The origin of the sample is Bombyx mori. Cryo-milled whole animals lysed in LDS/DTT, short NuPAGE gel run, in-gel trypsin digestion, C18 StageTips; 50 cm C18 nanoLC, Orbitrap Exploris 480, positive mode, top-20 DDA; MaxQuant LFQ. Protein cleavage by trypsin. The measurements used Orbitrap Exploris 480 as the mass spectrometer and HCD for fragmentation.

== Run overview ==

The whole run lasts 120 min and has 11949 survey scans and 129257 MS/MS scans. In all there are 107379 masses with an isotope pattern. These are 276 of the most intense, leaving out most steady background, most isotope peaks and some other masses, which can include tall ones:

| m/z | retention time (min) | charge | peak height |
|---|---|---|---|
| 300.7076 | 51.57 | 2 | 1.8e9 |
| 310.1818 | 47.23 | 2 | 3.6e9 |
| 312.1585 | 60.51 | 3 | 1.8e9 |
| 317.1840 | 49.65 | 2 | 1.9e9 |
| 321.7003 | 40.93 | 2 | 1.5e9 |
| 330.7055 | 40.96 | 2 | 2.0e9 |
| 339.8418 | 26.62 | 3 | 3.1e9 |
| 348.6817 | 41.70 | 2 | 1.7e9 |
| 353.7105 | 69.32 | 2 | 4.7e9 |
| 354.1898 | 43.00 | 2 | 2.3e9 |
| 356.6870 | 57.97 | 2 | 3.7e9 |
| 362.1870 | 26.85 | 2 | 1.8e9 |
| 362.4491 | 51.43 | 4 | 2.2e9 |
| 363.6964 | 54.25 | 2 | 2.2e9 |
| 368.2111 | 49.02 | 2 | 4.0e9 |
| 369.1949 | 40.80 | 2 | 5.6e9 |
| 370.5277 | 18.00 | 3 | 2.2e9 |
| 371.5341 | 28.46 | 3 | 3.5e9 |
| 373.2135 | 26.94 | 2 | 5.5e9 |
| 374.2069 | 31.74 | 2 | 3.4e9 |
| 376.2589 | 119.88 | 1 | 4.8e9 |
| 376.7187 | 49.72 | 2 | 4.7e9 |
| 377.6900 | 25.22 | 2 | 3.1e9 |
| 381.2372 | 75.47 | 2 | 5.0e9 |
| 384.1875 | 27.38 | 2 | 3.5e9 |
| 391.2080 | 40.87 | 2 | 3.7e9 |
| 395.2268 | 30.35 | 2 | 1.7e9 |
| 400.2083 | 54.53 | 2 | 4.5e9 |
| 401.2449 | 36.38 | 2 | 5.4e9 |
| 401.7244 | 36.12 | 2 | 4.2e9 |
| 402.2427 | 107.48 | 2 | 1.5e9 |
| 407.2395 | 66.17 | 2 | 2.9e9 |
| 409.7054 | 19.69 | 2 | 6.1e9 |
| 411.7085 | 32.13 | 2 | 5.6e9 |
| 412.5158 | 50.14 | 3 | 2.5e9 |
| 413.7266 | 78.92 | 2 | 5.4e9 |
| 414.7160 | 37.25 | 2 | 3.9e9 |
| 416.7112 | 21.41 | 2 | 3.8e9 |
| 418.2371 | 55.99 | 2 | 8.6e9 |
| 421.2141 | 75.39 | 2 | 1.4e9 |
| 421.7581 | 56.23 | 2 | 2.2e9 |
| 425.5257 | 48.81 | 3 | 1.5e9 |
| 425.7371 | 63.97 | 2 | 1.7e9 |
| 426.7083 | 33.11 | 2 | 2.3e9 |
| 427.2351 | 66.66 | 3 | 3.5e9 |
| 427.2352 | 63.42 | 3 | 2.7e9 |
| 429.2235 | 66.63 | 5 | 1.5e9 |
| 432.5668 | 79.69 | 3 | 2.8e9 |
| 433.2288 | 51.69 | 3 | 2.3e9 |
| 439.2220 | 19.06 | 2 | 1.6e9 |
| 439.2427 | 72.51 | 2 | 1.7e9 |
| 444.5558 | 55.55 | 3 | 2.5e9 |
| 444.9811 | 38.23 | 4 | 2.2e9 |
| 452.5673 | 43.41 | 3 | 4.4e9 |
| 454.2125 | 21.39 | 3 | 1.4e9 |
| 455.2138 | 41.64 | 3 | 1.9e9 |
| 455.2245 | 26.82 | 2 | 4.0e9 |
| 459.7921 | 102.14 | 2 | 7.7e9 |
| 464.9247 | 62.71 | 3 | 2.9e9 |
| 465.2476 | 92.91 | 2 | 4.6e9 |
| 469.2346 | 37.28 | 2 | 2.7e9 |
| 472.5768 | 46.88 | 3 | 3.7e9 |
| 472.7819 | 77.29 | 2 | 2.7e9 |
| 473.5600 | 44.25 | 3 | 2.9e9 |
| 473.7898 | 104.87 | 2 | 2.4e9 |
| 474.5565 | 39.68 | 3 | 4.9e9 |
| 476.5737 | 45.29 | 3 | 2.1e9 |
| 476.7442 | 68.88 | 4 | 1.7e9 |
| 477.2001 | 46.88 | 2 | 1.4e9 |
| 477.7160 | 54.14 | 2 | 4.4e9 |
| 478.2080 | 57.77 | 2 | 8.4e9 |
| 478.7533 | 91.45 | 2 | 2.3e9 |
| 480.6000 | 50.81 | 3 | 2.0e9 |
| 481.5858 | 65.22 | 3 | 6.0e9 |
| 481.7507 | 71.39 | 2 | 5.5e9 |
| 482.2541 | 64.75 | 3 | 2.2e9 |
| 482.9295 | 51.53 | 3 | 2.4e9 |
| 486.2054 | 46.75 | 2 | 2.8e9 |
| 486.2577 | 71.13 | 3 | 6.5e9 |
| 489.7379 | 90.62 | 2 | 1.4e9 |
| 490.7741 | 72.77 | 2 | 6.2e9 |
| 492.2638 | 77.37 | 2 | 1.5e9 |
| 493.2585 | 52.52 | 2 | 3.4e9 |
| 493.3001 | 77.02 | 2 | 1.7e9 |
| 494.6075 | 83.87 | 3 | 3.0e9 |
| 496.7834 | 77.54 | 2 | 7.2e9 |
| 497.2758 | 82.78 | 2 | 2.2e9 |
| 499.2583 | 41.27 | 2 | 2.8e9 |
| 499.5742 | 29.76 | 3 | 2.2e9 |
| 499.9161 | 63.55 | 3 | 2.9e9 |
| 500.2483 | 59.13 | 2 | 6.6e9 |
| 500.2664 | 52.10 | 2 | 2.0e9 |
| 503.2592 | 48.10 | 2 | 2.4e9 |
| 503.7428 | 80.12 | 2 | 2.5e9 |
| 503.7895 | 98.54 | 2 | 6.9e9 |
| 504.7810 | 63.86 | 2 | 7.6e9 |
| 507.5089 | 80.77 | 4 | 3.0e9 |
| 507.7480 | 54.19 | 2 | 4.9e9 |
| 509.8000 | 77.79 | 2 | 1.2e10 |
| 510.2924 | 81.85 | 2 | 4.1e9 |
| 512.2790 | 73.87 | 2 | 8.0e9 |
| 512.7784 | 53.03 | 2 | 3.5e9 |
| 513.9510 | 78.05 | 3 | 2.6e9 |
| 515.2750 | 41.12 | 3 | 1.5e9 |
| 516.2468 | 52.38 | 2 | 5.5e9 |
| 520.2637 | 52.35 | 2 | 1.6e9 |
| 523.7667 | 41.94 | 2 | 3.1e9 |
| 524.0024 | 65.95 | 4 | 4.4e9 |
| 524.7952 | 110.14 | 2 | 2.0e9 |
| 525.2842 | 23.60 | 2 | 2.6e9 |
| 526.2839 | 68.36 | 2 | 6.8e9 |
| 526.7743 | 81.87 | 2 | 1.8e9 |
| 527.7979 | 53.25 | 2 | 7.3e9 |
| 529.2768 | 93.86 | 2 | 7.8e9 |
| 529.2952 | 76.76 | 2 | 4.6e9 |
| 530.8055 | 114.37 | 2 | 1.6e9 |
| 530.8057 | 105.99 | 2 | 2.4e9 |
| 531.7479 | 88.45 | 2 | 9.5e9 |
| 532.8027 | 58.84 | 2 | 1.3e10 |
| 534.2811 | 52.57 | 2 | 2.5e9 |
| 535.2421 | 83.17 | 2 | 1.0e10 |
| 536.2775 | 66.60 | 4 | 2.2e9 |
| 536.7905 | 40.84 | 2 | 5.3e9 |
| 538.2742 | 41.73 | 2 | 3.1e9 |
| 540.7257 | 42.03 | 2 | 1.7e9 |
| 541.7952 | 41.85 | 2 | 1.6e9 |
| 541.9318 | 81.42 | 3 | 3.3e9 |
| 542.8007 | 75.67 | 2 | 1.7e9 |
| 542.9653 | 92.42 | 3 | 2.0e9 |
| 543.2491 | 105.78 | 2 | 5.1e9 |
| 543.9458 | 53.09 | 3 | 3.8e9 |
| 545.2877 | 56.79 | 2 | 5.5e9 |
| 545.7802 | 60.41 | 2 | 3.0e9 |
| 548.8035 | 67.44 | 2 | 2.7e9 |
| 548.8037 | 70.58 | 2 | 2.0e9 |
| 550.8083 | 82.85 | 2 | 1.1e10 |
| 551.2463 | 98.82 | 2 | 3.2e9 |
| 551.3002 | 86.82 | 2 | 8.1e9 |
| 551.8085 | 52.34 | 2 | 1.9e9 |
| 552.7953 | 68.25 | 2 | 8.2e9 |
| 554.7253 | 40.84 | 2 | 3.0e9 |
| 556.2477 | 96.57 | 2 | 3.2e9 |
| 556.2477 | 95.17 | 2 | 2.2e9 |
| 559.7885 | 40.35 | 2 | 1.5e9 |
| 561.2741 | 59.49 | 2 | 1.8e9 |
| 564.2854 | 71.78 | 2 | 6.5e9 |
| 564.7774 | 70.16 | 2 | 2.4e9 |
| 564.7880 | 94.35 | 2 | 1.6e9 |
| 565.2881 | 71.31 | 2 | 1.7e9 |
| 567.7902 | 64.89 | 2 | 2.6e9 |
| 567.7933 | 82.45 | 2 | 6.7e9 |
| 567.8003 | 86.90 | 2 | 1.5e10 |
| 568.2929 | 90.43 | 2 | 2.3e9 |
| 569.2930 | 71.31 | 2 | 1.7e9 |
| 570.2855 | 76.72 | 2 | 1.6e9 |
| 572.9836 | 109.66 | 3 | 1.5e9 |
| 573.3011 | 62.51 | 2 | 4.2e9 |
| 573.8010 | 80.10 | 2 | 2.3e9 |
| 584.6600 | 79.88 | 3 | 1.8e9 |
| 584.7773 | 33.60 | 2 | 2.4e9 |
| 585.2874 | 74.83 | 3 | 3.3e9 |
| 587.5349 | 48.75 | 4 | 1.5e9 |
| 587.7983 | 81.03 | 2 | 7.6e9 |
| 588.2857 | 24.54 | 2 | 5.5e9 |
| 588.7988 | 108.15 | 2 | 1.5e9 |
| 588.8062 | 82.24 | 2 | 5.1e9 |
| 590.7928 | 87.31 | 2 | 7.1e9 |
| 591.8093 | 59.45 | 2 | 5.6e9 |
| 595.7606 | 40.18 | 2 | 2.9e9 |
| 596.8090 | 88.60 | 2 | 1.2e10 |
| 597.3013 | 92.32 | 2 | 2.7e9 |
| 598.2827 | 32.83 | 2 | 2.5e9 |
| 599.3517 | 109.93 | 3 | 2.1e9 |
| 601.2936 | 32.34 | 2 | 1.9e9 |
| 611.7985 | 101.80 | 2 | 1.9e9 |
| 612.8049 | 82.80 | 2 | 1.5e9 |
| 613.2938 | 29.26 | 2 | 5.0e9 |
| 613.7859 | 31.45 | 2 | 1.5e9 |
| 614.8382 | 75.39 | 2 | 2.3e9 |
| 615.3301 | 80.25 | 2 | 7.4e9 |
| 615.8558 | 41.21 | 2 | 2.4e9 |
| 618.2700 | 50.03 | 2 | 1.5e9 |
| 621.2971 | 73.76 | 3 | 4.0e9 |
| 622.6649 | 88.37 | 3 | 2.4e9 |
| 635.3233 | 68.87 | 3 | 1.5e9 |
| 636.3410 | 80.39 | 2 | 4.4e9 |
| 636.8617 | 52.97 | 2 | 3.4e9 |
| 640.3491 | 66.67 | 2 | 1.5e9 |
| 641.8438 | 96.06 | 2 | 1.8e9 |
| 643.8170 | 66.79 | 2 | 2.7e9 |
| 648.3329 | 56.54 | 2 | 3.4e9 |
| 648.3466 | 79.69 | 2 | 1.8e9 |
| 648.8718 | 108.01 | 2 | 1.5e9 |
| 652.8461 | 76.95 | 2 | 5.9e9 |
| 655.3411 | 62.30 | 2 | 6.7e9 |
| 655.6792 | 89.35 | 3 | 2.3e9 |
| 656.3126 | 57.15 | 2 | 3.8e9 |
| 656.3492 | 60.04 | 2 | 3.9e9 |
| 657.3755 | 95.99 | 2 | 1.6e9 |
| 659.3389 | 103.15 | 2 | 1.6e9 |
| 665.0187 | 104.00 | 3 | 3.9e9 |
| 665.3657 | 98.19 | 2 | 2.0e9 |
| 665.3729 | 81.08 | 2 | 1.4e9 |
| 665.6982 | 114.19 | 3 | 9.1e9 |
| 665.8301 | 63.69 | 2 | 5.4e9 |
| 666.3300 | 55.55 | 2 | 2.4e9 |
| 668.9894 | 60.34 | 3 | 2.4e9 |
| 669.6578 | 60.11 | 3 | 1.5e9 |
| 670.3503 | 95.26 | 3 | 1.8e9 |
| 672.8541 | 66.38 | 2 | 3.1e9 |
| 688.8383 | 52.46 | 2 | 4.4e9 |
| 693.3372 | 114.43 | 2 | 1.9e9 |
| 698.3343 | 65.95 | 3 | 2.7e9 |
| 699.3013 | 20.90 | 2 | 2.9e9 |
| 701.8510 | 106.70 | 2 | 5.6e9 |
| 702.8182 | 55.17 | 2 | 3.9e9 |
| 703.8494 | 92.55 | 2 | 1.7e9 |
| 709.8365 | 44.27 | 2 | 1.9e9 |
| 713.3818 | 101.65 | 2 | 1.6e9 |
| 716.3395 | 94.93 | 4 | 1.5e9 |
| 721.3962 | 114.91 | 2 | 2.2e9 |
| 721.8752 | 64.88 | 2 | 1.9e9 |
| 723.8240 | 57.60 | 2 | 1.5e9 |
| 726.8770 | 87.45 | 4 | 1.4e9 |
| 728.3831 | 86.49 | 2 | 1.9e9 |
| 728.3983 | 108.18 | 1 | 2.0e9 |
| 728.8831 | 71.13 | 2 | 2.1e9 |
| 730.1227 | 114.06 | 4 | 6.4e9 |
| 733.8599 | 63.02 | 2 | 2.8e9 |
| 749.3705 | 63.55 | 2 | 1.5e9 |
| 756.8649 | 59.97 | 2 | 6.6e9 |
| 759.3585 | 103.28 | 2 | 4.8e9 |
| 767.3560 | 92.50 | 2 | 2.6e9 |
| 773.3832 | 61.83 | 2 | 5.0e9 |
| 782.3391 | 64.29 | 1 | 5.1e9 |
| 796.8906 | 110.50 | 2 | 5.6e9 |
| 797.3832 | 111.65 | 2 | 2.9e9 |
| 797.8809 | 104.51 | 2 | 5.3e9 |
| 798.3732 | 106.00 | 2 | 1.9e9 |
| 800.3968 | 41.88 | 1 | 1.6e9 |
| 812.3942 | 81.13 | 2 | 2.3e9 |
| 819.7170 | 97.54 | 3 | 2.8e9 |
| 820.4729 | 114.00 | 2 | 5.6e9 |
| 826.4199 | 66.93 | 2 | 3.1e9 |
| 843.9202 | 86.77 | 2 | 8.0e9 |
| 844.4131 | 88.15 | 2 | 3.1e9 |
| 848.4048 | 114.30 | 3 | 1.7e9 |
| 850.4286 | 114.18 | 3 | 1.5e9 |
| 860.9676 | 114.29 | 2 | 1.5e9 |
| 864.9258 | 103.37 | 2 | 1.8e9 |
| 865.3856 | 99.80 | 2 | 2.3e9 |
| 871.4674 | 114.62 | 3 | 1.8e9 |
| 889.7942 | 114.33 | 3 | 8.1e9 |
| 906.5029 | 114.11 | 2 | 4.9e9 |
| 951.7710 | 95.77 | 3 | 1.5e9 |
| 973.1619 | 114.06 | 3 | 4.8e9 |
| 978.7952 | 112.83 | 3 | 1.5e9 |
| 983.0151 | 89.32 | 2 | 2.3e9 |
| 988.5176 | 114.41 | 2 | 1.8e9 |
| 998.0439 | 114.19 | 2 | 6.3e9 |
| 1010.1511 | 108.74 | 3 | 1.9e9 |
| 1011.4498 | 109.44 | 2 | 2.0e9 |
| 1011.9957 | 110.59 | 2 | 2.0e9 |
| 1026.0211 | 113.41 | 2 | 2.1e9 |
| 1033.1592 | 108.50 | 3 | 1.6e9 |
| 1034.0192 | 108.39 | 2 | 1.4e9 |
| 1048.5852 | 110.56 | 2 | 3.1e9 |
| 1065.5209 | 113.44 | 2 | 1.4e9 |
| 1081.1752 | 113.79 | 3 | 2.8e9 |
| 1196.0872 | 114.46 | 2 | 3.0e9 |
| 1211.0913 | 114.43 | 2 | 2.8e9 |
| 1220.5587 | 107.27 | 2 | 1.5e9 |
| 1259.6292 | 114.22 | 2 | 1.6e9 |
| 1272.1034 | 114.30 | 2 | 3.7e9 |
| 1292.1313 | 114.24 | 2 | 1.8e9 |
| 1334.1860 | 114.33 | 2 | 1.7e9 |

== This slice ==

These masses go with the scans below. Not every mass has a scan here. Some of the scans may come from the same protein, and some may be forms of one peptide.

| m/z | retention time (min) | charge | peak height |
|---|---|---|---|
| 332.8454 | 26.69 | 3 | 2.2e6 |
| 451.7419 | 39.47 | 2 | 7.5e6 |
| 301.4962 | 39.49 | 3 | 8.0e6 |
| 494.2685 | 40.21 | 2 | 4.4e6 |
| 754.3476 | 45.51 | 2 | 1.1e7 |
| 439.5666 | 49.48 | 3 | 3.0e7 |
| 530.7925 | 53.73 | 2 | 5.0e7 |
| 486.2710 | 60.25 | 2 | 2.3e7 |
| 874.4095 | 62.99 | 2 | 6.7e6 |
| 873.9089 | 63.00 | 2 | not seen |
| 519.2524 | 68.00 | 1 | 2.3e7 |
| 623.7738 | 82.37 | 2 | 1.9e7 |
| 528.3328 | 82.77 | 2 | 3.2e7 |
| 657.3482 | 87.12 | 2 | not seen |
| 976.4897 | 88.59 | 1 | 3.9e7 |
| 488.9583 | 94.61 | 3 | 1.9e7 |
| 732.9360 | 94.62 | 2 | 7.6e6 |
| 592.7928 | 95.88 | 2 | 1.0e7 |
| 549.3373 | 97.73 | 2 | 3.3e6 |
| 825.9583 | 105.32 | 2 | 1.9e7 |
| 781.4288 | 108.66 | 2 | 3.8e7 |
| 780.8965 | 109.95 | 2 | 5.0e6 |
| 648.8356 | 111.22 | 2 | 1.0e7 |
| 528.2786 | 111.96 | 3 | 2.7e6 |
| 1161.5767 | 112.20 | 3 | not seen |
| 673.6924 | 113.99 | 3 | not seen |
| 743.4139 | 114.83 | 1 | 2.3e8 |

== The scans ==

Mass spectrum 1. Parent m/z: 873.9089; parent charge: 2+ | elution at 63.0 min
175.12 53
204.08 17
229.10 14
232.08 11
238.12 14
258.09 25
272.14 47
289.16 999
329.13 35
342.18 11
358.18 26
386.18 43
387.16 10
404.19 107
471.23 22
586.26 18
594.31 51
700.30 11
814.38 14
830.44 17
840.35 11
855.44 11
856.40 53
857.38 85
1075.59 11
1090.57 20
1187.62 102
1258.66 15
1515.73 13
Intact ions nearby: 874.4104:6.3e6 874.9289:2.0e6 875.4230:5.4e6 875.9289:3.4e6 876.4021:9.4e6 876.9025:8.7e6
Leading candidate: C[Carbamidomethyl]APC[Carbamidomethyl]APPYSAANAVAAR
Estimated probability: 0.90
Protein: Phospholipase B-like (A0A8R2R9W6)
Interpreted peaks: {"y_1": 175.12, "a_2": 204.08, "b_2": 232.08, "b_3": 329.13, "y_12(2+)": 594.31, "y_11": 1090.57, "y_12": 1187.62, "y_13": 1258.66, "y_15": 1515.73}

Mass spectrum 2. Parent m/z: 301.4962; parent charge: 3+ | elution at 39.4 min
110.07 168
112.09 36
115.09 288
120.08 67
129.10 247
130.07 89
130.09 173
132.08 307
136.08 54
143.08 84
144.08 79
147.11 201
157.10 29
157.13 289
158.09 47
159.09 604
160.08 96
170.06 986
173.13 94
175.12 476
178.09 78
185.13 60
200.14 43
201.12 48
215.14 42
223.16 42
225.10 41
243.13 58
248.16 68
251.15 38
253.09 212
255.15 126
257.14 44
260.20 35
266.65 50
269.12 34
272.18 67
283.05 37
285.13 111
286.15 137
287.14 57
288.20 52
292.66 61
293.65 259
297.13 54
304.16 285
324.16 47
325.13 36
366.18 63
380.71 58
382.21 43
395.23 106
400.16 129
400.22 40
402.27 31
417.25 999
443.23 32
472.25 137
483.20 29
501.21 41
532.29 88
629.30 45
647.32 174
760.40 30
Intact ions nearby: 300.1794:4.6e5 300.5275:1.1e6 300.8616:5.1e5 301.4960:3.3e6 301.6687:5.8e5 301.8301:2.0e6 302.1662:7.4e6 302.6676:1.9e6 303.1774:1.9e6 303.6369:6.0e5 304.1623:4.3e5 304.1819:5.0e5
Leading candidate: AALDHFTK
Estimated probability: 0.99
Protein: Ketoreductase domain-containing protein (101736202, A0A8R1WN93)
Interpreted peaks: {"imm. H": 110.07, "a_2": 115.09, "imm. F": 120.08, "y_1-H2O": 129.10, "y_1-NH3": 130.09, "b_2": 143.08, "y_1": 147.11, "y_2": 248.16, "y_4(2+)": 266.65, "y_5(2+)": 324.16, "y_6(2+)": 380.71, "y_3": 395.23, "y_4": 532.29, "y_5-H2O": 629.30, "y_5": 647.32, "y_6": 760.40}

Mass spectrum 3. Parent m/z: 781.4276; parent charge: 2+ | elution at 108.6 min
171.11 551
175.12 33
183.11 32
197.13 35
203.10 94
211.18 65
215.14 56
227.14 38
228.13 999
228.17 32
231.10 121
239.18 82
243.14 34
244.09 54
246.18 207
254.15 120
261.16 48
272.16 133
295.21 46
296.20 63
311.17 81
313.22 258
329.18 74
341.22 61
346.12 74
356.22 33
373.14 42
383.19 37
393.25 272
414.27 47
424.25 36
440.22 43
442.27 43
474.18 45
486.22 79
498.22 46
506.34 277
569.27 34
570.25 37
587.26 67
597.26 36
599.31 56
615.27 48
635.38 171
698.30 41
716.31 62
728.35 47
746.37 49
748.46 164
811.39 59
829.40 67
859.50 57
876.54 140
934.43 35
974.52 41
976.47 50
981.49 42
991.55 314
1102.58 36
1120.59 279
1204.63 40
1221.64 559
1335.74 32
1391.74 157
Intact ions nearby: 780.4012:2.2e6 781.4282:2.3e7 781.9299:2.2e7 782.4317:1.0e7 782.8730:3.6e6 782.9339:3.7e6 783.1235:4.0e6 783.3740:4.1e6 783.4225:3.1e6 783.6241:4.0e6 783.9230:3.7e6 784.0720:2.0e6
Leading candidate: GIGLTEDQLELFVK
Estimated probability: 0.99
Protein: Ketoreductase domain-containing protein (101736202, A0A8R1WN93)
Interpreted peaks: {"b_2": 171.11, "LT-H2O internal": 197.13, "TE-CO internal": 203.10, "LT internal": 215.14, "b_3": 228.13, "TE internal": 231.10, "LE internal": 243.14, "DQ internal": 244.09, "y_2": 246.18, "GLT-H2O internal": 254.15, "LF internal": 261.16, "GLT internal": 272.16, "a_4": 313.22, "b_4": 341.22, "TED internal": 346.12, "LEL internal": 356.22, "EDQ internal": 373.14, "y_3": 393.25, "a_5": 414.27, "b_5-H2O": 424.25, "b_5": 442.27, "TEDQ internal": 474.18, "EDQL internal": 486.22, "y_4": 506.34, "y_5": 635.38, "y_6": 748.46, "y_7-NH3": 859.50, "y_8-NH3": 974.52, "y_8": 991.55, "y_9-H2O": 1102.58, "y_9": 1120.59, "y_10": 1221.64, "y_12": 1391.74}

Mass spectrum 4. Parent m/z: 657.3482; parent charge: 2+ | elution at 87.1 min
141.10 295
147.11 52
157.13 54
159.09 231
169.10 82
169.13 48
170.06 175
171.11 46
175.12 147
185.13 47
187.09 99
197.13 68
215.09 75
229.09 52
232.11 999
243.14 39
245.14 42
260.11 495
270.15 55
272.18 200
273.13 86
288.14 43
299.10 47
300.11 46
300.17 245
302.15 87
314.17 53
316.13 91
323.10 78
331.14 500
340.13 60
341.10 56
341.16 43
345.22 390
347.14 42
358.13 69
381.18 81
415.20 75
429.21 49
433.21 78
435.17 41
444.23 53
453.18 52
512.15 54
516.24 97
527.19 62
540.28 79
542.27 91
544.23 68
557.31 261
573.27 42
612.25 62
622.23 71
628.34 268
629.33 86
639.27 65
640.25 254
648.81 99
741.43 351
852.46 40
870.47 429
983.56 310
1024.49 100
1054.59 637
Leading candidate: C[Carbamidomethyl]VALELAPDGIR
Estimated probability: 0.99
Protein: Ketoreductase domain-containing protein (101736202, A0A8R1WN93)
Interpreted peaks: {"AP-CO internal": 141.10, "AL-CO internal": 157.13, "AP internal": 169.10, "VA internal": 171.11, "y_1": 175.12, "AL internal": 185.13, "a_2": 232.11, "LE internal": 243.14, "b_2": 260.11, "ALE internal": 314.17, "b_3": 331.14, "y_3": 345.22, "b_4": 444.23, "y_5-NH3": 540.28, "y_5": 557.31, "b_5": 573.27, "y_6": 628.34, "y_7": 741.43, "y_8-H2O": 852.46, "y_8": 870.47, "y_9": 983.56, "y_10": 1054.59}

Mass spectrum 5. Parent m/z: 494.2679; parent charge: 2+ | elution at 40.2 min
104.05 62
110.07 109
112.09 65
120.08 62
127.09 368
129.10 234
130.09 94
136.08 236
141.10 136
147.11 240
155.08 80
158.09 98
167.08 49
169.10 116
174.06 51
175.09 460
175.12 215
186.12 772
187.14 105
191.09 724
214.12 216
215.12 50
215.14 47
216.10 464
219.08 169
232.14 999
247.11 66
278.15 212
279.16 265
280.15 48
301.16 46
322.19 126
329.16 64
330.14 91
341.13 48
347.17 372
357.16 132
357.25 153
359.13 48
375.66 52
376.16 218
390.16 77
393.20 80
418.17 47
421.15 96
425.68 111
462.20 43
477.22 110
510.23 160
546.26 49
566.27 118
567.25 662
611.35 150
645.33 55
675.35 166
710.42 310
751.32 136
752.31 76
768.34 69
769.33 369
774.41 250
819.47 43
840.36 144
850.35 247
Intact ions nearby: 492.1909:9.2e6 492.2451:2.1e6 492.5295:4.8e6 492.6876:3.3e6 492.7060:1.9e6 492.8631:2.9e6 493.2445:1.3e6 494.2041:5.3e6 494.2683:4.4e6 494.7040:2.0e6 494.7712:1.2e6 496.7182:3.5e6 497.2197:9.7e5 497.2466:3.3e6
Leading candidate: NVVGNM[Oxidation]PLK
Estimated probability: 0.99
Protein: Ketoreductase domain-containing protein (101736202, A0A8R1WN93)
Interpreted peaks: {"imm. M": 104.05, "y_1-H2O": 129.10, "y_1-NH3": 130.09, "y_1": 147.11, "a_2": 186.12, "b_2": 214.12, "y_3": 357.25, "y_6-CH4SO": 611.35, "y_6": 675.35, "y_7-CH4SO": 710.42, "y_7": 774.41}

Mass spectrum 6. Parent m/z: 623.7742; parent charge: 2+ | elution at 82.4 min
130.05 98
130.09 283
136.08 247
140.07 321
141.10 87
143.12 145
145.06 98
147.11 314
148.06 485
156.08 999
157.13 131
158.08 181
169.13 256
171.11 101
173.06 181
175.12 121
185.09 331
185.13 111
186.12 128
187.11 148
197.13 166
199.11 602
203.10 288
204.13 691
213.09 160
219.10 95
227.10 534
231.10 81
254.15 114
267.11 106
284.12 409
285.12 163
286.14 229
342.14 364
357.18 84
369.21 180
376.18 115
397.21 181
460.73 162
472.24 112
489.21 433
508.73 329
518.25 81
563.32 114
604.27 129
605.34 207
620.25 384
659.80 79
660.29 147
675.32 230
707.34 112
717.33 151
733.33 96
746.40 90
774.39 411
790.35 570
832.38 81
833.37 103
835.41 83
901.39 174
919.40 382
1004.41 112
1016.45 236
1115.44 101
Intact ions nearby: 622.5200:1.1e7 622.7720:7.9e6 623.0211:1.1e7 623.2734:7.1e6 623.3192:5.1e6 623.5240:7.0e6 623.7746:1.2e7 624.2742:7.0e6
Leading candidate: ETPEGLMFGEH
Estimated probability: 0.99
Protein: Phospholipase B-like (A0A8R2R9W6)
Interpreted peaks: {"y_1": 156.08, "a_2": 203.10, "b_2-H2O": 213.09, "b_2": 231.10, "y_2-H2O": 267.11, "PEG internal": 284.12, "y_2": 285.12, "y_3": 342.14, "PEGL internal": 397.21, "y_4": 489.21, "y_9(2+)": 508.73, "y_5": 620.25, "y_6": 733.33, "y_7": 790.35, "y_8-H2O": 901.39, "y_8": 919.40, "y_9": 1016.45}

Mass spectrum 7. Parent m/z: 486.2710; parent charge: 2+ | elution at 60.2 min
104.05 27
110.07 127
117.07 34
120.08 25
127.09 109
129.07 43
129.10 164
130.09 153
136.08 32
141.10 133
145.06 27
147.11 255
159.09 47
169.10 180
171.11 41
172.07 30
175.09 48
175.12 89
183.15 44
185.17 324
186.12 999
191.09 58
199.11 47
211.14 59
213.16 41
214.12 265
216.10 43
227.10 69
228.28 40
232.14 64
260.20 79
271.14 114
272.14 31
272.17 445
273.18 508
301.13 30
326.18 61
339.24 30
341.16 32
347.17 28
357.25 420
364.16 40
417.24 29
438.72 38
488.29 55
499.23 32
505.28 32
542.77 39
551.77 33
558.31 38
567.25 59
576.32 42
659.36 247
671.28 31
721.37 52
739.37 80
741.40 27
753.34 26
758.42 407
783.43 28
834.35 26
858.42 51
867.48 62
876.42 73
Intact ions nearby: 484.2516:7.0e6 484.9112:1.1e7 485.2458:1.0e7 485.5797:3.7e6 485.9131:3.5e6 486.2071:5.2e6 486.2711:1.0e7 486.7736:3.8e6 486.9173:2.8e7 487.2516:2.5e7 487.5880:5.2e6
Compared with scan 5, this peptide measures about 15.99 Da lighter. The peaks in common include scan 5's b_2, y_1 and y_3. Shifted by that mass: scan 5's y_6 to 659.36, y_7 to 758.42.
Leading candidate: NVVGNMPLK
Estimated probability: 0.99
Protein: Ketoreductase domain-containing protein (101736202, A0A8R1WN93)
Interpreted peaks: {"imm. M": 104.05, "y_1-H2O": 129.10, "y_1-NH3": 130.09, "y_1": 147.11, "GN internal": 172.07, "PL-CO internal": 183.15, "a_2": 186.12, "PL internal": 211.14, "b_2": 214.12, "y_2": 260.20, "VGN internal": 271.14, "y_3-H2O": 339.24, "y_3": 357.25, "y_4": 488.29, "y_6": 659.36, "y_7-NH3": 741.40, "y_7": 758.42}

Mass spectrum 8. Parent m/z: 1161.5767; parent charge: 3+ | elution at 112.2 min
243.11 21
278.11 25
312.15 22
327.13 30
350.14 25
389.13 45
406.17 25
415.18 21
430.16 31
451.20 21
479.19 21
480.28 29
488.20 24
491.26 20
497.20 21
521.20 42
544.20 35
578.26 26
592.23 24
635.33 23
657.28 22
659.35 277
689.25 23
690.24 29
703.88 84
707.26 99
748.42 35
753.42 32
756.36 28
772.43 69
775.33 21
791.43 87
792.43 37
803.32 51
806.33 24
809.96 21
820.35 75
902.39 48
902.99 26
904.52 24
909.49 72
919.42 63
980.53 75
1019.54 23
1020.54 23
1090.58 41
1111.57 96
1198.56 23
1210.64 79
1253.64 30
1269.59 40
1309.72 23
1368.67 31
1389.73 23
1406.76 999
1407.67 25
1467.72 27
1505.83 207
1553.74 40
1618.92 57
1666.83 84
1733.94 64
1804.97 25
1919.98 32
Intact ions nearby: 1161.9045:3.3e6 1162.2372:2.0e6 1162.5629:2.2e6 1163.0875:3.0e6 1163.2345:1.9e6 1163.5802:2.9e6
Leading candidate: EYGFVLWSENKPTVTVTDYYADIPDVYVAK
Estimated probability: 0.90
Protein: Phospholipase B-like (A0A8R2R9W6)
Interpreted peaks: {"b_3": 350.14, "b_4-H2O": 479.19, "y_4": 480.28, "b_4": 497.20, "b_5-H2O": 578.26, "y_7": 791.43, "y_8": 904.52, "y_9": 1019.54, "y_9 isotope": 1020.54, "y_10": 1090.58, "y_11": 1253.64}

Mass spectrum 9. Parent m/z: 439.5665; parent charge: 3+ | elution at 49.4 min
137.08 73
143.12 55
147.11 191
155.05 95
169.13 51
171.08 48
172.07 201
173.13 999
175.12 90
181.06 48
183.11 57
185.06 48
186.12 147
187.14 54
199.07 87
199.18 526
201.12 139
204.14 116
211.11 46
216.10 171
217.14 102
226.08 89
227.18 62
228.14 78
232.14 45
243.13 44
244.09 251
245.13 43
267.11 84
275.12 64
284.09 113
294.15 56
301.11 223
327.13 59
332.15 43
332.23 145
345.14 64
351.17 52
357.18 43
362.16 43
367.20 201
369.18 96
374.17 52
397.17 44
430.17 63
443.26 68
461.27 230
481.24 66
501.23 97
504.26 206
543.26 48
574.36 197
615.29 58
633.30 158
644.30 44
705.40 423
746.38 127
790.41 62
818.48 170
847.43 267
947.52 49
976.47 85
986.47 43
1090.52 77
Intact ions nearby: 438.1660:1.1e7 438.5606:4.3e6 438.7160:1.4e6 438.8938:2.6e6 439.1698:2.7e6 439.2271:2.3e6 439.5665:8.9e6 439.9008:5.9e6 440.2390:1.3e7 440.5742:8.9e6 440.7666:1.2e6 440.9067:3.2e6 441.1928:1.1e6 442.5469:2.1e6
Leading candidate: IINETIEHYGK
Estimated probability: 0.99
Protein: Ketoreductase domain-containing protein (101736202, A0A8R1WN93)
Interpreted peaks: {"y_1": 147.11, "y_2-H2O": 186.12, "a_2": 199.18, "y_2": 204.14, "b_2": 227.18, "NET-H2O internal": 327.13, "NET internal": 345.14, "INE internal": 357.18, "y_3": 367.20, "EHY internal": 430.17, "TIEH internal": 481.24, "y_4": 504.26, "IEHY internal": 543.26, "y_5-H2O": 615.29, "y_5": 633.30, "y_6": 746.38, "y_7": 847.43, "y_8": 976.47, "y_9": 1090.52}
Further peaks fit a co-eluting peptide: TVGNEIMIEGKK [z=3] - b_2 201.12, y_3 332.23, y_4 461.27, b_5 501.23, y_5 574.36, y_6 705.40, y_7 818.48, y_8 947.52

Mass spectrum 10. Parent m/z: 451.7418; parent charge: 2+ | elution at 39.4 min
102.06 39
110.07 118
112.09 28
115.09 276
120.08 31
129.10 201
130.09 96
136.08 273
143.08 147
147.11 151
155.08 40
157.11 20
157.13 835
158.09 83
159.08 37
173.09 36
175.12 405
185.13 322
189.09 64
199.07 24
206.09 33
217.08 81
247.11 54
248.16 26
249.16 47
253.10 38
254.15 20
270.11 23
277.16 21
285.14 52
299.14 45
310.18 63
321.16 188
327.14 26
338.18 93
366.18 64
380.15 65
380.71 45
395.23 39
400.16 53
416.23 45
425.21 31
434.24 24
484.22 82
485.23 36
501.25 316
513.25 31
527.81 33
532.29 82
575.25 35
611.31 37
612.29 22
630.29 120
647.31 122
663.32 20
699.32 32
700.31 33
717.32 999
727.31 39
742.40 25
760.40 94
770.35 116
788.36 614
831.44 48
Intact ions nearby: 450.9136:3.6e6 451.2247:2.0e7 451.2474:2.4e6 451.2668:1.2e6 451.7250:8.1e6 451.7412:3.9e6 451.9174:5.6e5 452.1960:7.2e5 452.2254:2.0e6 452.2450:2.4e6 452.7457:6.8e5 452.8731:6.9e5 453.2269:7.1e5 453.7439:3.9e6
Same neutral mass as scan 2, in a different charge state and at about the same time. Recurring here: that scan's b_2, y_1, y_2, y_3, y_4, y_5, y_6 and y_6(2+).
Leading candidate: AALDHFTK
Estimated probability: 0.99
Protein: Ketoreductase domain-containing protein (101736202, A0A8R1WN93)
Interpreted peaks: {"imm. H": 110.07, "a_2": 115.09, "imm. F": 120.08, "y_1-H2O": 129.10, "y_1-NH3": 130.09, "b_2": 143.08, "y_1": 147.11, "y_2": 248.16, "y_6(2+)": 380.71, "y_3": 395.23, "y_7(2+)": 416.23, "y_4": 532.29, "y_5-NH3": 630.29, "y_5": 647.31, "y_6-H2O": 742.40, "y_6": 760.40, "y_7": 831.44}

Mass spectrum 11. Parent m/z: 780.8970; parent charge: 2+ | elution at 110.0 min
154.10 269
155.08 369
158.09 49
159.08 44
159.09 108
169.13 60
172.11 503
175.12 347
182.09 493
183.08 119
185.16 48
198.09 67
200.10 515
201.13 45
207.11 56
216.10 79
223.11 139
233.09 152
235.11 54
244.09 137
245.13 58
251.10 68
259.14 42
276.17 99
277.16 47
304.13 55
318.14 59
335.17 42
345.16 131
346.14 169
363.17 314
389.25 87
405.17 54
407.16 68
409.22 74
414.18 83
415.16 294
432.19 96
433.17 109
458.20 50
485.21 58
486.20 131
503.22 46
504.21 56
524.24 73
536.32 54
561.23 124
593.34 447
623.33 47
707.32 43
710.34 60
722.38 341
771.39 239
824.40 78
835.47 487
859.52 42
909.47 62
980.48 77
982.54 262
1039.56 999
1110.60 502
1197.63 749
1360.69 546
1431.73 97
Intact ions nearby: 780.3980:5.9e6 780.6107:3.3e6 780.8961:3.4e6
Leading candidate: QAYSAGFLEGFLTR selected as M+1
Estimated probability: 0.99
Protein: Phospholipase B-like (A0A8R2R9W6)
Interpreted peaks: {"y_1-NH3": 158.09, "SA internal": 159.08, "a_2": 172.11, "y_1": 175.12, "b_2-H2O": 182.09, "b_2-NH3": 183.08, "SAG-H2O internal": 198.09, "b_2": 200.10, "AY-CO internal": 207.11, "SAG internal": 216.10, "YS-CO internal": 223.11, "YS-H2O internal": 233.09, "AY internal": 235.11, "YS internal": 251.10, "y_2-NH3": 259.14, "y_2": 276.17, "a_3": 335.17, "b_3-H2O": 345.16, "b_3-NH3": 346.14, "b_3": 363.17, "y_3": 389.25, "b_4-H2O": 432.19, "b_4-NH3": 433.17, "b_5-H2O": 503.22, "b_5-NH3": 504.21, "y_4": 536.32, "b_6-NH3": 561.23, "y_5": 593.34, "b_7-H2O": 707.32, "y_6": 722.38, "parent-H2O(2+)": 771.39, "y_7": 835.47, "y_8": 982.54, "y_9": 1039.56, "y_10": 1110.60, "y_11": 1197.63, "y_12": 1360.69, "y_13": 1431.73}

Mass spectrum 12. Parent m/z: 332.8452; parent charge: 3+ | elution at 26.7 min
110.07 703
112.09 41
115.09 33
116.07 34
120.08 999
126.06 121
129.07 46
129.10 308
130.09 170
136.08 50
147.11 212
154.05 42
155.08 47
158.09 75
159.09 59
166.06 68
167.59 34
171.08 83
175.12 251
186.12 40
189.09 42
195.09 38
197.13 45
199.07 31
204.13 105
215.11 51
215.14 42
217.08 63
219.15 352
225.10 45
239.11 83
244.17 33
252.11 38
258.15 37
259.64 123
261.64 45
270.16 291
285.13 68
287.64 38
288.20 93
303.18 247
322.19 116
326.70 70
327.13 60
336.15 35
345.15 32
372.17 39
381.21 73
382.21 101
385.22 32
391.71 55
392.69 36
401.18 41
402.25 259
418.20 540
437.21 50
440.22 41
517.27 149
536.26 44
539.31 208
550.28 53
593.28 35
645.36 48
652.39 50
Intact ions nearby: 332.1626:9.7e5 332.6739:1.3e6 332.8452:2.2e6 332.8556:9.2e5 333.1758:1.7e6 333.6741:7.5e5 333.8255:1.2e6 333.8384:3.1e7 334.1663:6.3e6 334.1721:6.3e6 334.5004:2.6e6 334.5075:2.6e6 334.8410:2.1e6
Leading candidate: QSEIHNLR
Estimated probability: 0.99
Protein: Phospholipase B-like (A0A8R2R9W6)
Interpreted peaks: {"imm. H": 110.07, "imm. R-NH3": 112.09, "y_1-NH3": 158.09, "y_1": 175.12, "b_2-NH3": 199.07, "y_4-NH3(2+)": 261.64, "y_4(2+)": 270.16, "y_2": 288.20, "y_5(2+)": 326.70, "b_3-H2O": 327.13, "y_6-H2O(2+)": 382.21, "y_3-NH3": 385.22, "y_3": 402.25, "b_4-H2O": 440.22, "y_4": 539.31, "y_5": 652.39}

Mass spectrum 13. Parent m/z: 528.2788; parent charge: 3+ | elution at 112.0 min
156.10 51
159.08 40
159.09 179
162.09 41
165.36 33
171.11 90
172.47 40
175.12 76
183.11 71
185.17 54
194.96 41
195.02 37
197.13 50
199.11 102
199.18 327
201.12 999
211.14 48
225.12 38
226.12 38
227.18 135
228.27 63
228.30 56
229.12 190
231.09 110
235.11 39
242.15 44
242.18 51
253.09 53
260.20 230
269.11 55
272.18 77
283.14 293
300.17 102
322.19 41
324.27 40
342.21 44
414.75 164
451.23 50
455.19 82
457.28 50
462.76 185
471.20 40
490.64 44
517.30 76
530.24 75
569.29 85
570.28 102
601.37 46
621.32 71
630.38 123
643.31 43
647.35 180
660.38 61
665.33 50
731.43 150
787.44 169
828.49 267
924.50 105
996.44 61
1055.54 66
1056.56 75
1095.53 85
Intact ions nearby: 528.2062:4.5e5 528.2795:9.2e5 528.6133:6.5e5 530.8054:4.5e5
Leading candidate: DLIWMHWQNVLK
Estimated probability: 0.98
Protein: Phospholipase B-like (A0A8R2R9W6)
Interpreted peaks: {"imm. W": 159.09, "a_2": 201.12, "b_2": 229.12, "y_2-H2O": 242.18, "y_2": 260.20, "b_3": 342.21, "WMH internal": 455.19, "y_7(2+)": 462.76, "y_5": 601.37, "y_9(2+)": 621.32, "y_6": 787.44, "y_7": 924.50, "y_8": 1055.54}

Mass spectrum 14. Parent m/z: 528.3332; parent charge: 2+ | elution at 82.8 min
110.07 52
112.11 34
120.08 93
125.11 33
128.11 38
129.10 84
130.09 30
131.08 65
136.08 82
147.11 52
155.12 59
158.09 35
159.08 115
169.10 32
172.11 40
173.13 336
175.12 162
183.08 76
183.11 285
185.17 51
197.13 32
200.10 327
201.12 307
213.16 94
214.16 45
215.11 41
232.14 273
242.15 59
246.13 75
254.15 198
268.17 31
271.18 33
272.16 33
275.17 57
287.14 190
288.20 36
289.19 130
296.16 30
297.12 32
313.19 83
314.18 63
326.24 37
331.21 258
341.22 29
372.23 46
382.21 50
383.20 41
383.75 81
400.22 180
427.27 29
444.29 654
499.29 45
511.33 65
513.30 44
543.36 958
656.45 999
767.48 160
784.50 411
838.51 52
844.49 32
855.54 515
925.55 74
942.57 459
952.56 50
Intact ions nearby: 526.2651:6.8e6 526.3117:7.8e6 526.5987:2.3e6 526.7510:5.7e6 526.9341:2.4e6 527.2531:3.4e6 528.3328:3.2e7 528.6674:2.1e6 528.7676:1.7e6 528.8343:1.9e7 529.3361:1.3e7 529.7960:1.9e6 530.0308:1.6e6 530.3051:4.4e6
Leading candidate: LSAQLVLVGR
Estimated probability: 0.99
Protein: Ketoreductase domain-containing protein (101736202, A0A8R1WN93)
Interpreted peaks: {"SA-CO internal": 131.08, "y_1-NH3": 158.09, "SA internal": 159.08, "AQ-CO internal": 172.11, "a_2": 173.13, "y_1": 175.12, "b_2-H2O": 183.11, "LV-CO internal": 185.17, "AQ internal": 200.10, "b_2": 201.12, "LV internal": 213.16, "QL-CO internal": 214.16, "y_2-NH3": 215.11, "y_2": 232.14, "QL internal": 242.15, "b_3-H2O": 254.15, "b_3": 272.16, "SAQ internal": 287.14, "AQL internal": 313.19, "y_3-NH3": 314.18, "LVL internal": 326.24, "y_3": 331.21, "QLV internal": 341.22, "a_4": 372.23, "b_4-H2O": 382.21, "b_4-NH3": 383.20, "b_4": 400.22, "y_4-NH3": 427.27, "y_4": 444.29, "b_5": 513.30, "y_5": 543.36, "y_6": 656.45, "y_7-NH3": 767.48, "y_7": 784.50, "y_8-NH3": 838.51, "y_8": 855.54, "y_9-NH3": 925.55, "y_9": 942.57}

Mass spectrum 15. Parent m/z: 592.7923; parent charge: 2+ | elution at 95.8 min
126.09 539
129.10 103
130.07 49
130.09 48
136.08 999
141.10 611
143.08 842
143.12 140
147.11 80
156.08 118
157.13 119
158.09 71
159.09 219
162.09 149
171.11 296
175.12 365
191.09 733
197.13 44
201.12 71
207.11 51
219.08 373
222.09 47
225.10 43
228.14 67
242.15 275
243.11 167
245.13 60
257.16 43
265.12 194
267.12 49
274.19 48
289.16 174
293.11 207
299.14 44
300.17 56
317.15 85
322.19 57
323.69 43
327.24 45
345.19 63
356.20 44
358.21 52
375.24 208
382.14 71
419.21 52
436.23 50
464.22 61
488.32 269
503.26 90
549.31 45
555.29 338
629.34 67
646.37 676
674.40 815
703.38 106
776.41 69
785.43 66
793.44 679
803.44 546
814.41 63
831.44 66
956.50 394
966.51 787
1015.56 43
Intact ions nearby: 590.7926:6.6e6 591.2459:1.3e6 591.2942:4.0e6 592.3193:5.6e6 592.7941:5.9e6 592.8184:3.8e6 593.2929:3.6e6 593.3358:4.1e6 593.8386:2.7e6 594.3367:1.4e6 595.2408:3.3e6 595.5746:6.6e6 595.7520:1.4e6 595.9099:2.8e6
Leading candidate: SMYEWLTVR
Estimated probability: 0.99
Protein: Phospholipase B-like (A0A8R2R9W6)
Interpreted peaks: {"imm. Y": 136.08, "y_1-NH3": 158.09, "imm. W": 159.09, "y_1": 175.12, "a_2": 191.09, "TV internal": 201.12, "b_2": 219.08, "y_2-NH3": 257.16, "YE-CO internal": 265.12, "y_2": 274.19, "YE internal": 293.11, "WL internal": 300.17, "y_3-NH3": 358.21, "y_3": 375.24, "b_3": 382.14, "y_4": 488.32, "y_5": 674.40, "y_6-H2O": 785.43, "y_6": 803.44, "y_7": 966.51}

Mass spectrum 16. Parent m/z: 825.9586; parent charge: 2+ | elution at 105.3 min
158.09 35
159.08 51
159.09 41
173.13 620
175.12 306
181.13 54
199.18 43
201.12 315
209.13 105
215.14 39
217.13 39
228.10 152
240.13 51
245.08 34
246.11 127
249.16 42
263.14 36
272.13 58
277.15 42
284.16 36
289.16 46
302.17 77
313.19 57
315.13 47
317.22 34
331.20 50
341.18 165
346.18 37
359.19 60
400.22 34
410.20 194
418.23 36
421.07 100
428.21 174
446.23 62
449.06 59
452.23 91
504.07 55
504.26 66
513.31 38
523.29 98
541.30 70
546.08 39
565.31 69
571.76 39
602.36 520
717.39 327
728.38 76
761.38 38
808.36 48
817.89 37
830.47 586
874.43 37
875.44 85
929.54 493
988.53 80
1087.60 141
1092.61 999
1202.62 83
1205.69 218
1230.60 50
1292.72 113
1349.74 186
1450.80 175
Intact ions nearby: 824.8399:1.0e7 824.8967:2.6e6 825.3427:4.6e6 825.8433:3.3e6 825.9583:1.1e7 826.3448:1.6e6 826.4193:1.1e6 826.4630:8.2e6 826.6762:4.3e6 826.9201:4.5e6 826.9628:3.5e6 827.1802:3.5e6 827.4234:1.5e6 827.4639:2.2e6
Leading candidate: SITGSIYVIDGGSLLR
Estimated probability: 0.99
Protein: Ketoreductase domain-containing protein (101736202, A0A8R1WN93)
Interpreted peaks: {"y_1-NH3": 158.09, "TG internal": 159.08, "a_2": 173.13, "y_1": 175.12, "b_2": 201.12, "IT internal": 215.14, "TGS-H2O internal": 228.10, "TGS internal": 246.11, "IY-CO internal": 249.16, "YV internal": 263.14, "IY internal": 277.15, "b_3-H2O": 284.16, "b_3": 302.17, "a_4": 331.20, "b_4-H2O": 341.18, "b_4": 359.19, "a_5": 418.23, "b_5-H2O": 428.21, "b_5": 446.23, "b_6-H2O": 541.30, "y_6": 602.36, "y_7": 717.39, "y_8": 830.47, "y_9": 929.54, "y_10": 1092.61, "y_11": 1205.69, "y_12": 1292.72, "y_13": 1349.74, "y_14": 1450.80}

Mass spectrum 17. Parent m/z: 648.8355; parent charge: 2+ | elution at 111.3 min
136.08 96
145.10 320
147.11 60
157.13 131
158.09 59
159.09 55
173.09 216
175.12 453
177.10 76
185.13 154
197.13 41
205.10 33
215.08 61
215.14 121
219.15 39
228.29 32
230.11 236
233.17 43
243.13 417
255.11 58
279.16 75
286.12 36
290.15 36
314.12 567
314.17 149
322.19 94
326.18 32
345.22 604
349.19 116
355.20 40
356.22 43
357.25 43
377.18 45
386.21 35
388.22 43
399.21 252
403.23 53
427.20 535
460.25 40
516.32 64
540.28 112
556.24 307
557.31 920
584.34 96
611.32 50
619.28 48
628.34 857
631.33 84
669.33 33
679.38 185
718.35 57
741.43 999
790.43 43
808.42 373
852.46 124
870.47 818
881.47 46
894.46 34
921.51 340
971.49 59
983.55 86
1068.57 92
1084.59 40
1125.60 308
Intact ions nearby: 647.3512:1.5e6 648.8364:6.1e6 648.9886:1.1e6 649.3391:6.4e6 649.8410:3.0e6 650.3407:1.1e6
Relative to scan 4, this peptide measures about 17.03 Da lighter. The peaks in common include that scan's y_1, y_3, y_5, y_6, y_7, y_8 and y_9. Shifted by that mass: scan 4's b_3 to 314.12, b_4 to 427.20, b_5 to 556.24.
Leading candidate: C[Pyro-carbamidomethyl]VALELAPDGIR
Estimated probability: 0.70
Protein: Ketoreductase domain-containing protein (101736202, A0A8R1WN93), if the peptide is right
Interpreted peaks: {"AL-CO internal": 157.13, "y_1-NH3": 158.09, "y_1": 175.12, "AL internal": 185.13, "a_2": 215.08, "LE-CO internal": 215.14, "LE internal": 243.13, "a_3": 286.12, "b_3": 314.12, "ALE internal": 314.17, "y_3": 345.22, "LEL internal": 356.22, "a_4": 399.21, "b_4": 427.20, "y_4": 460.25, "y_5-NH3": 540.28, "b_5": 556.24, "y_5": 557.31, "y_6-NH3": 611.32, "y_6": 628.34, "b_6": 669.33, "y_7": 741.43, "y_8-H2O": 852.46, "y_8": 870.47, "y_9": 983.55}

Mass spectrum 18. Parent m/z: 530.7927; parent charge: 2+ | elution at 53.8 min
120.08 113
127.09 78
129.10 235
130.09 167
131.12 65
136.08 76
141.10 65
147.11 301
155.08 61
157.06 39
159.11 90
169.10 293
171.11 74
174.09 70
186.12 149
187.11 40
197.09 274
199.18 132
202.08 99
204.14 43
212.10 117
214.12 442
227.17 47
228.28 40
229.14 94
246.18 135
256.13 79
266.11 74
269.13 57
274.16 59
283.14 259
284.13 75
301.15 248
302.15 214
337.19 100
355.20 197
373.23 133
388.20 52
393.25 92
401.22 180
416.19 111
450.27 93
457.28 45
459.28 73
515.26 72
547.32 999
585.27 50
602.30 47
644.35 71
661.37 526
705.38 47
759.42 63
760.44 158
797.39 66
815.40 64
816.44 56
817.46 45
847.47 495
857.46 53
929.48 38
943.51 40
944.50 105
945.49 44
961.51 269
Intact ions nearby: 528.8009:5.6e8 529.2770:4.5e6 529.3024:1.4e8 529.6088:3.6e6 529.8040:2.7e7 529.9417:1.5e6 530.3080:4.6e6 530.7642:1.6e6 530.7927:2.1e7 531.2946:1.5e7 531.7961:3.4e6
Leading candidate: VNSVNPGFVK
Estimated probability: 0.99
Protein: Ketoreductase domain-containing protein (101736202, A0A8R1WN93)
Interpreted peaks: {"imm. F": 120.08, "PG-CO internal": 127.09, "y_1-H2O": 129.10, "y_1-NH3": 130.09, "y_1": 147.11, "PG internal": 155.08, "SV-CO internal": 159.11, "SV-H2O internal": 169.10, "NS-CO internal": 174.09, "a_2": 186.12, "SV internal": 187.11, "b_2-NH3": 197.09, "NS internal": 202.08, "NP internal": 212.10, "b_2": 214.12, "y_2": 246.18, "NPG internal": 269.13, "b_3-H2O": 283.14, "b_3-NH3": 284.13, "b_3": 301.15, "PGF internal": 302.15, "y_3": 393.25, "PGFV internal": 401.22, "NPGF internal": 416.19, "y_4": 450.27, "y_5": 547.32, "y_6": 661.37, "y_7": 760.44, "b_8-H2O": 797.39, "b_8": 815.40, "y_8": 847.47, "y_9-H2O": 943.51, "y_9": 961.51}

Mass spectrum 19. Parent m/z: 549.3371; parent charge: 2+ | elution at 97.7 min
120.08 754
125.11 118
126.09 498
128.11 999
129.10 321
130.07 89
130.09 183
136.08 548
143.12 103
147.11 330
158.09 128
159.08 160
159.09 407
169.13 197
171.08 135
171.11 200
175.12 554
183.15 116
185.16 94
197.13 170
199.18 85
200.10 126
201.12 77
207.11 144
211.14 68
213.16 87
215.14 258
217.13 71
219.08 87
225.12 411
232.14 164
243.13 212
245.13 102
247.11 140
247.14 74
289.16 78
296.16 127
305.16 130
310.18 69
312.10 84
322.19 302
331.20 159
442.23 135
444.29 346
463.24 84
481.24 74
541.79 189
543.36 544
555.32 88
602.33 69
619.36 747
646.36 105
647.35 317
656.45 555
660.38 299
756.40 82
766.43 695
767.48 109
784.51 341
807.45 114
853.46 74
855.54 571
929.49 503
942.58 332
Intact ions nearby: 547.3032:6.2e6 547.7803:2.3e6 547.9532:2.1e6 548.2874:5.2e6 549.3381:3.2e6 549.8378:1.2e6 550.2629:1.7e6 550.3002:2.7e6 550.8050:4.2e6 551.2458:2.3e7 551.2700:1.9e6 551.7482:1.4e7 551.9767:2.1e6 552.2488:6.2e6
Against scan 14, this peptide measures about 42.01 Da heavier. Shared peaks include scan 14's y_1, y_2, y_4, y_5, y_6, y_7, y_8 and y_9. Moved by the same mass: scan 14's b_2 to 243.13, b_4 to 442.23, b_5 to 555.32.
Leading candidate: [Acetyl]-LSAQLVLVGR
Estimated probability: 0.85
Protein: Ketoreductase domain-containing protein (101736202, A0A8R1WN93)
Interpreted peaks: {"a_1": 128.11, "y_1-NH3": 158.09, "y_1": 175.12, "a_2": 215.14, "b_2-H2O": 225.12, "y_2": 232.14, "b_2": 243.13, "b_3-H2O": 296.16, "b_4": 442.23, "y_4": 444.29, "y_5": 543.36, "b_5": 555.32, "y_6": 656.45, "y_7": 784.51, "y_8": 855.54, "y_9": 942.58}

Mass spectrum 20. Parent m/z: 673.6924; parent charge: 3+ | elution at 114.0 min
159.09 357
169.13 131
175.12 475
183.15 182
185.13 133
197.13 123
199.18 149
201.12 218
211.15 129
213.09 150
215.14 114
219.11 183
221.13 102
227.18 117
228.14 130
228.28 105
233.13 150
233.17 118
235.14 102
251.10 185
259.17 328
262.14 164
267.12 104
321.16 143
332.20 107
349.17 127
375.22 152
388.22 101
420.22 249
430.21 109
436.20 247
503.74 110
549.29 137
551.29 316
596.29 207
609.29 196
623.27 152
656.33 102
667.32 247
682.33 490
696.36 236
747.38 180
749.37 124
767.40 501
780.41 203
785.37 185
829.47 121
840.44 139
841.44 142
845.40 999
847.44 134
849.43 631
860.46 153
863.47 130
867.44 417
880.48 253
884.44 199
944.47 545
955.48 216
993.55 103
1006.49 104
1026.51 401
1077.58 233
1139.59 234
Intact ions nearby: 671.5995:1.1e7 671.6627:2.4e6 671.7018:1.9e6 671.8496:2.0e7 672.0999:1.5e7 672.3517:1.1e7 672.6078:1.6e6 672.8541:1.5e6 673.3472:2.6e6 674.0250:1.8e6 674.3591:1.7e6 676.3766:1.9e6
Leading candidate: KPVESDEVAALIAFLSSDK
Estimated probability: 0.99
Protein: Ketoreductase domain-containing protein (101736202, A0A8R1WN93)
Interpreted peaks: {"y_2": 262.14, "IAF internal": 332.20, "y_3": 349.17, "y_4": 436.20, "y_5": 549.29, "b_6": 656.33, "y_6": 696.36, "y_7": 767.40, "b_7": 785.37, "y_8": 880.48, "b_8": 884.44, "b_9": 955.48, "y_9": 993.55, "b_10": 1026.51, "b_11": 1139.59}

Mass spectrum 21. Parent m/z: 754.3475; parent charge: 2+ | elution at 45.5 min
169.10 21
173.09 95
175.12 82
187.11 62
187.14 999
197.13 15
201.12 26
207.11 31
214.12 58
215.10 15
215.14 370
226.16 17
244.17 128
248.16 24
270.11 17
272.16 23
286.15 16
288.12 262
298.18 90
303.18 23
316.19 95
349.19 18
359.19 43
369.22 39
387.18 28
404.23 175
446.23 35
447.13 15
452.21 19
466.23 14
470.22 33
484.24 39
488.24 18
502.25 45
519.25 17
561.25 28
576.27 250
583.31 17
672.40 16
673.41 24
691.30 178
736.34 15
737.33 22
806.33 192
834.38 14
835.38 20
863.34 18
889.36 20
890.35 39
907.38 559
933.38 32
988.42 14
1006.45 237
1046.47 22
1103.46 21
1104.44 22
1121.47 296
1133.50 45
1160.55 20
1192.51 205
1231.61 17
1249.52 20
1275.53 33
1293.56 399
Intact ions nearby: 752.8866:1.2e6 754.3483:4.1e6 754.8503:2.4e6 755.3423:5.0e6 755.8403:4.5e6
Leading candidate: TITADVTDDGDTQR
Estimated probability: 0.99
Protein: Ketoreductase domain-containing protein (101736202, A0A8R1WN93)
Interpreted peaks: {"TA internal": 173.09, "y_1": 175.12, "DV-CO internal": 187.11, "a_2": 187.14, "b_2-H2O": 197.13, "VT internal": 201.12, "DV internal": 215.10, "b_2": 215.14, "TAD-H2O internal": 270.11, "TAD internal": 288.12, "b_3-H2O": 298.18, "y_2": 303.18, "b_3": 316.19, "y_3": 404.23, "b_5-H2O": 484.24, "b_5": 502.25, "y_4": 519.25, "y_5": 576.27, "b_6-H2O": 583.31, "y_6": 691.30, "y_7": 806.33, "y_8-H2O": 889.36, "y_8-NH3": 890.35, "y_8": 907.38, "y_9": 1006.45, "y_10-H2O": 1103.46, "y_10-NH3": 1104.44, "y_10": 1121.47, "y_11": 1192.51, "y_12": 1293.56}

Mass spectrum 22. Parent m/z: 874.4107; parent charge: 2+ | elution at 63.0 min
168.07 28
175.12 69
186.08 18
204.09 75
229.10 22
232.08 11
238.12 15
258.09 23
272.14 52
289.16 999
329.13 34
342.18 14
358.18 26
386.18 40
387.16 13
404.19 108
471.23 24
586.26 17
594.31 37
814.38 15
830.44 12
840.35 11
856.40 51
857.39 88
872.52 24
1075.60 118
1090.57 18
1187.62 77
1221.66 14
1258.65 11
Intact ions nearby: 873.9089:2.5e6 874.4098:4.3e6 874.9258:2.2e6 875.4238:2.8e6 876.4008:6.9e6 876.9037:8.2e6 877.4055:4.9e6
Leading candidate: C[Carbamidomethyl]APC[Carbamidomethyl]APPYSAANAVAAR selected as M+1
Estimated probability: 0.90
Protein: Phospholipase B-like (A0A8R2R9W6)
Interpreted peaks: {"y_1": 175.12, "b_2": 232.08, "b_3": 329.13, "y_12(2+)": 594.31, "y_9": 830.44, "y_11": 1090.57, "y_12": 1187.62, "y_13": 1258.65}

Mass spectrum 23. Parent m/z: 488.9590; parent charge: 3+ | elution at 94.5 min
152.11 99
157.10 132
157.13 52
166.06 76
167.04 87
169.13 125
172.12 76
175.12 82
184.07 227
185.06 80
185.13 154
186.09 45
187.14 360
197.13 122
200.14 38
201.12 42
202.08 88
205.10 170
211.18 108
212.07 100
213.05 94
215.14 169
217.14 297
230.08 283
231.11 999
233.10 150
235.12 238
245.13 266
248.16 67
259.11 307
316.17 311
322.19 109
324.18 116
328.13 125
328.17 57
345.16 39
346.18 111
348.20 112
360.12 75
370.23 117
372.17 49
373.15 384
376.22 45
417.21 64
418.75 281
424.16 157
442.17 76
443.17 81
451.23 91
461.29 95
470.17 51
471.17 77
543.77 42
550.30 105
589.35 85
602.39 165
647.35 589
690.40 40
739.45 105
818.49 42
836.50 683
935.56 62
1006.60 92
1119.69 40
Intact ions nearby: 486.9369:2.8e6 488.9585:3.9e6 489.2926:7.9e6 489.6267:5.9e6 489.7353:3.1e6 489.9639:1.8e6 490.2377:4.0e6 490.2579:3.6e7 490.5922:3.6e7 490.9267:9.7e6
Leading candidate: LTMLAVPHLIQTK
Estimated probability: 0.99
Protein: Ketoreductase domain-containing protein (101736202, A0A8R1WN93)
Interpreted peaks: {"a_2": 187.14, "b_2-H2O": 197.13, "b_2": 215.14, "y_2": 248.16, "MLA internal": 316.17, "b_3-H2O": 328.17, "PHL internal": 348.20, "y_6(2+)": 370.23, "y_3": 376.22, "TMLA internal": 417.21, "y_7(2+)": 418.75, "PHLI internal": 461.29, "PHLIQ internal": 589.35, "y_5": 602.39, "PHLIQT internal": 690.40, "y_6": 739.45, "y_7-H2O": 818.49, "y_7": 836.50, "y_8": 935.56, "y_9": 1006.60, "y_10": 1119.69}

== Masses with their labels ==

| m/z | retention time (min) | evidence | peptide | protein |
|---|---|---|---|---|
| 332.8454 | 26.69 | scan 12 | QSEIHNLR | Phospholipase B-like (A0A8R2R9W6) |
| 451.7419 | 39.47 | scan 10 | AALDHFTK | Ketoreductase domain-containing protein (A0A8R1WN93) |
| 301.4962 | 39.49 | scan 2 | AALDHFTK | Ketoreductase domain-containing protein (A0A8R1WN93) |
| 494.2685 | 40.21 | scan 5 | NVVGNM[Oxidation]PLK | Ketoreductase domain-containing protein (A0A8R1WN93) |
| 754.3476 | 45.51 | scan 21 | TITADVTDDGDTQR | Ketoreductase domain-containing protein (A0A8R1WN93) |
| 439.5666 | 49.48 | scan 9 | IINETIEHYGK | Ketoreductase domain-containing protein (A0A8R1WN93) |
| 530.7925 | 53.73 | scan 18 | VNSVNPGFVK | Ketoreductase domain-containing protein (A0A8R1WN93) |
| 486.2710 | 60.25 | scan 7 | NVVGNMPLK | Ketoreductase domain-containing protein (A0A8R1WN93) |
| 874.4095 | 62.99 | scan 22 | C[Carbamidomethyl]APC[Carbamidomethyl]APPYSAANAVAAR selected as M+1 | Phospholipase B-like (A0A8R2R9W6) |
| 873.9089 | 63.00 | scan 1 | C[Carbamidomethyl]APC[Carbamidomethyl]APPYSAANAVAAR | Phospholipase B-like (A0A8R2R9W6) |
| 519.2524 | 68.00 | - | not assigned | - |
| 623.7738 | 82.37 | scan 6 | ETPEGLMFGEH | Phospholipase B-like (A0A8R2R9W6) |
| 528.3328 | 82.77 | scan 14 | LSAQLVLVGR | Ketoreductase domain-containing protein (A0A8R1WN93) |
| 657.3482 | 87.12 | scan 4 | C[Carbamidomethyl]VALELAPDGIR | Ketoreductase domain-containing protein (A0A8R1WN93) |
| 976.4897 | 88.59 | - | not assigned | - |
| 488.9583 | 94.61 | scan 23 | LTMLAVPHLIQTK | Ketoreductase domain-containing protein (A0A8R1WN93) |
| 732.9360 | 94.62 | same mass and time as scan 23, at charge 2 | LTMLAVPHLIQTK | Ketoreductase domain-containing protein (A0A8R1WN93) |
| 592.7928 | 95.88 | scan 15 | SMYEWLTVR | Phospholipase B-like (A0A8R2R9W6) |
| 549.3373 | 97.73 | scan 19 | [Acetyl]-LSAQLVLVGR | Ketoreductase domain-containing protein (A0A8R1WN93) |
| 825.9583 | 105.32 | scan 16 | SITGSIYVIDGGSLLR | Ketoreductase domain-containing protein (A0A8R1WN93) |
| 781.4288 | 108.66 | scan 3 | GIGLTEDQLELFVK | Ketoreductase domain-containing protein (A0A8R1WN93) |
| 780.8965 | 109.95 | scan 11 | QAYSAGFLEGFLTR selected as M+1 | Phospholipase B-like (A0A8R2R9W6) |
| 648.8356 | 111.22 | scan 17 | C[Pyro-carbamidomethyl]VALELAPDGIR (uncertain) | Ketoreductase domain-containing protein (A0A8R1WN93), if the peptide is right |
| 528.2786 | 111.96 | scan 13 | DLIWMHWQNVLK | Phospholipase B-like (A0A8R2R9W6) |
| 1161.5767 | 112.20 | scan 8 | EYGFVLWSENKPTVTVTDYYADIPDVYVAK | Phospholipase B-like (A0A8R2R9W6) |
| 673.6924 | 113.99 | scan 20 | KPVESDEVAALIAFLSSDK | Ketoreductase domain-containing protein (A0A8R1WN93) |
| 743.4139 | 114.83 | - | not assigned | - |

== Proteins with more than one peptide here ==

- Scans 1, 6, 8, 11, 12, 13, 15 and 22: 7 peptides of Phospholipase B-like (A0A8R2R9W6). These scans cover residues 23-52, 80-105, 165-173, 196-206, 432-439 and 458-474 of its 561 residues.
- Scans 2, 3, 4, 5, 7, 9, 10, 14, 16, 18, 19, 20, 21 and 23: 11 peptides of Ketoreductase domain-containing protein (101736202, A0A8R1WN93). These scans cover residues 28-37, 59-83, 121-133, 159-188, 194-235 and 238-253 of its 253 residues. Scan 17 may belong here too.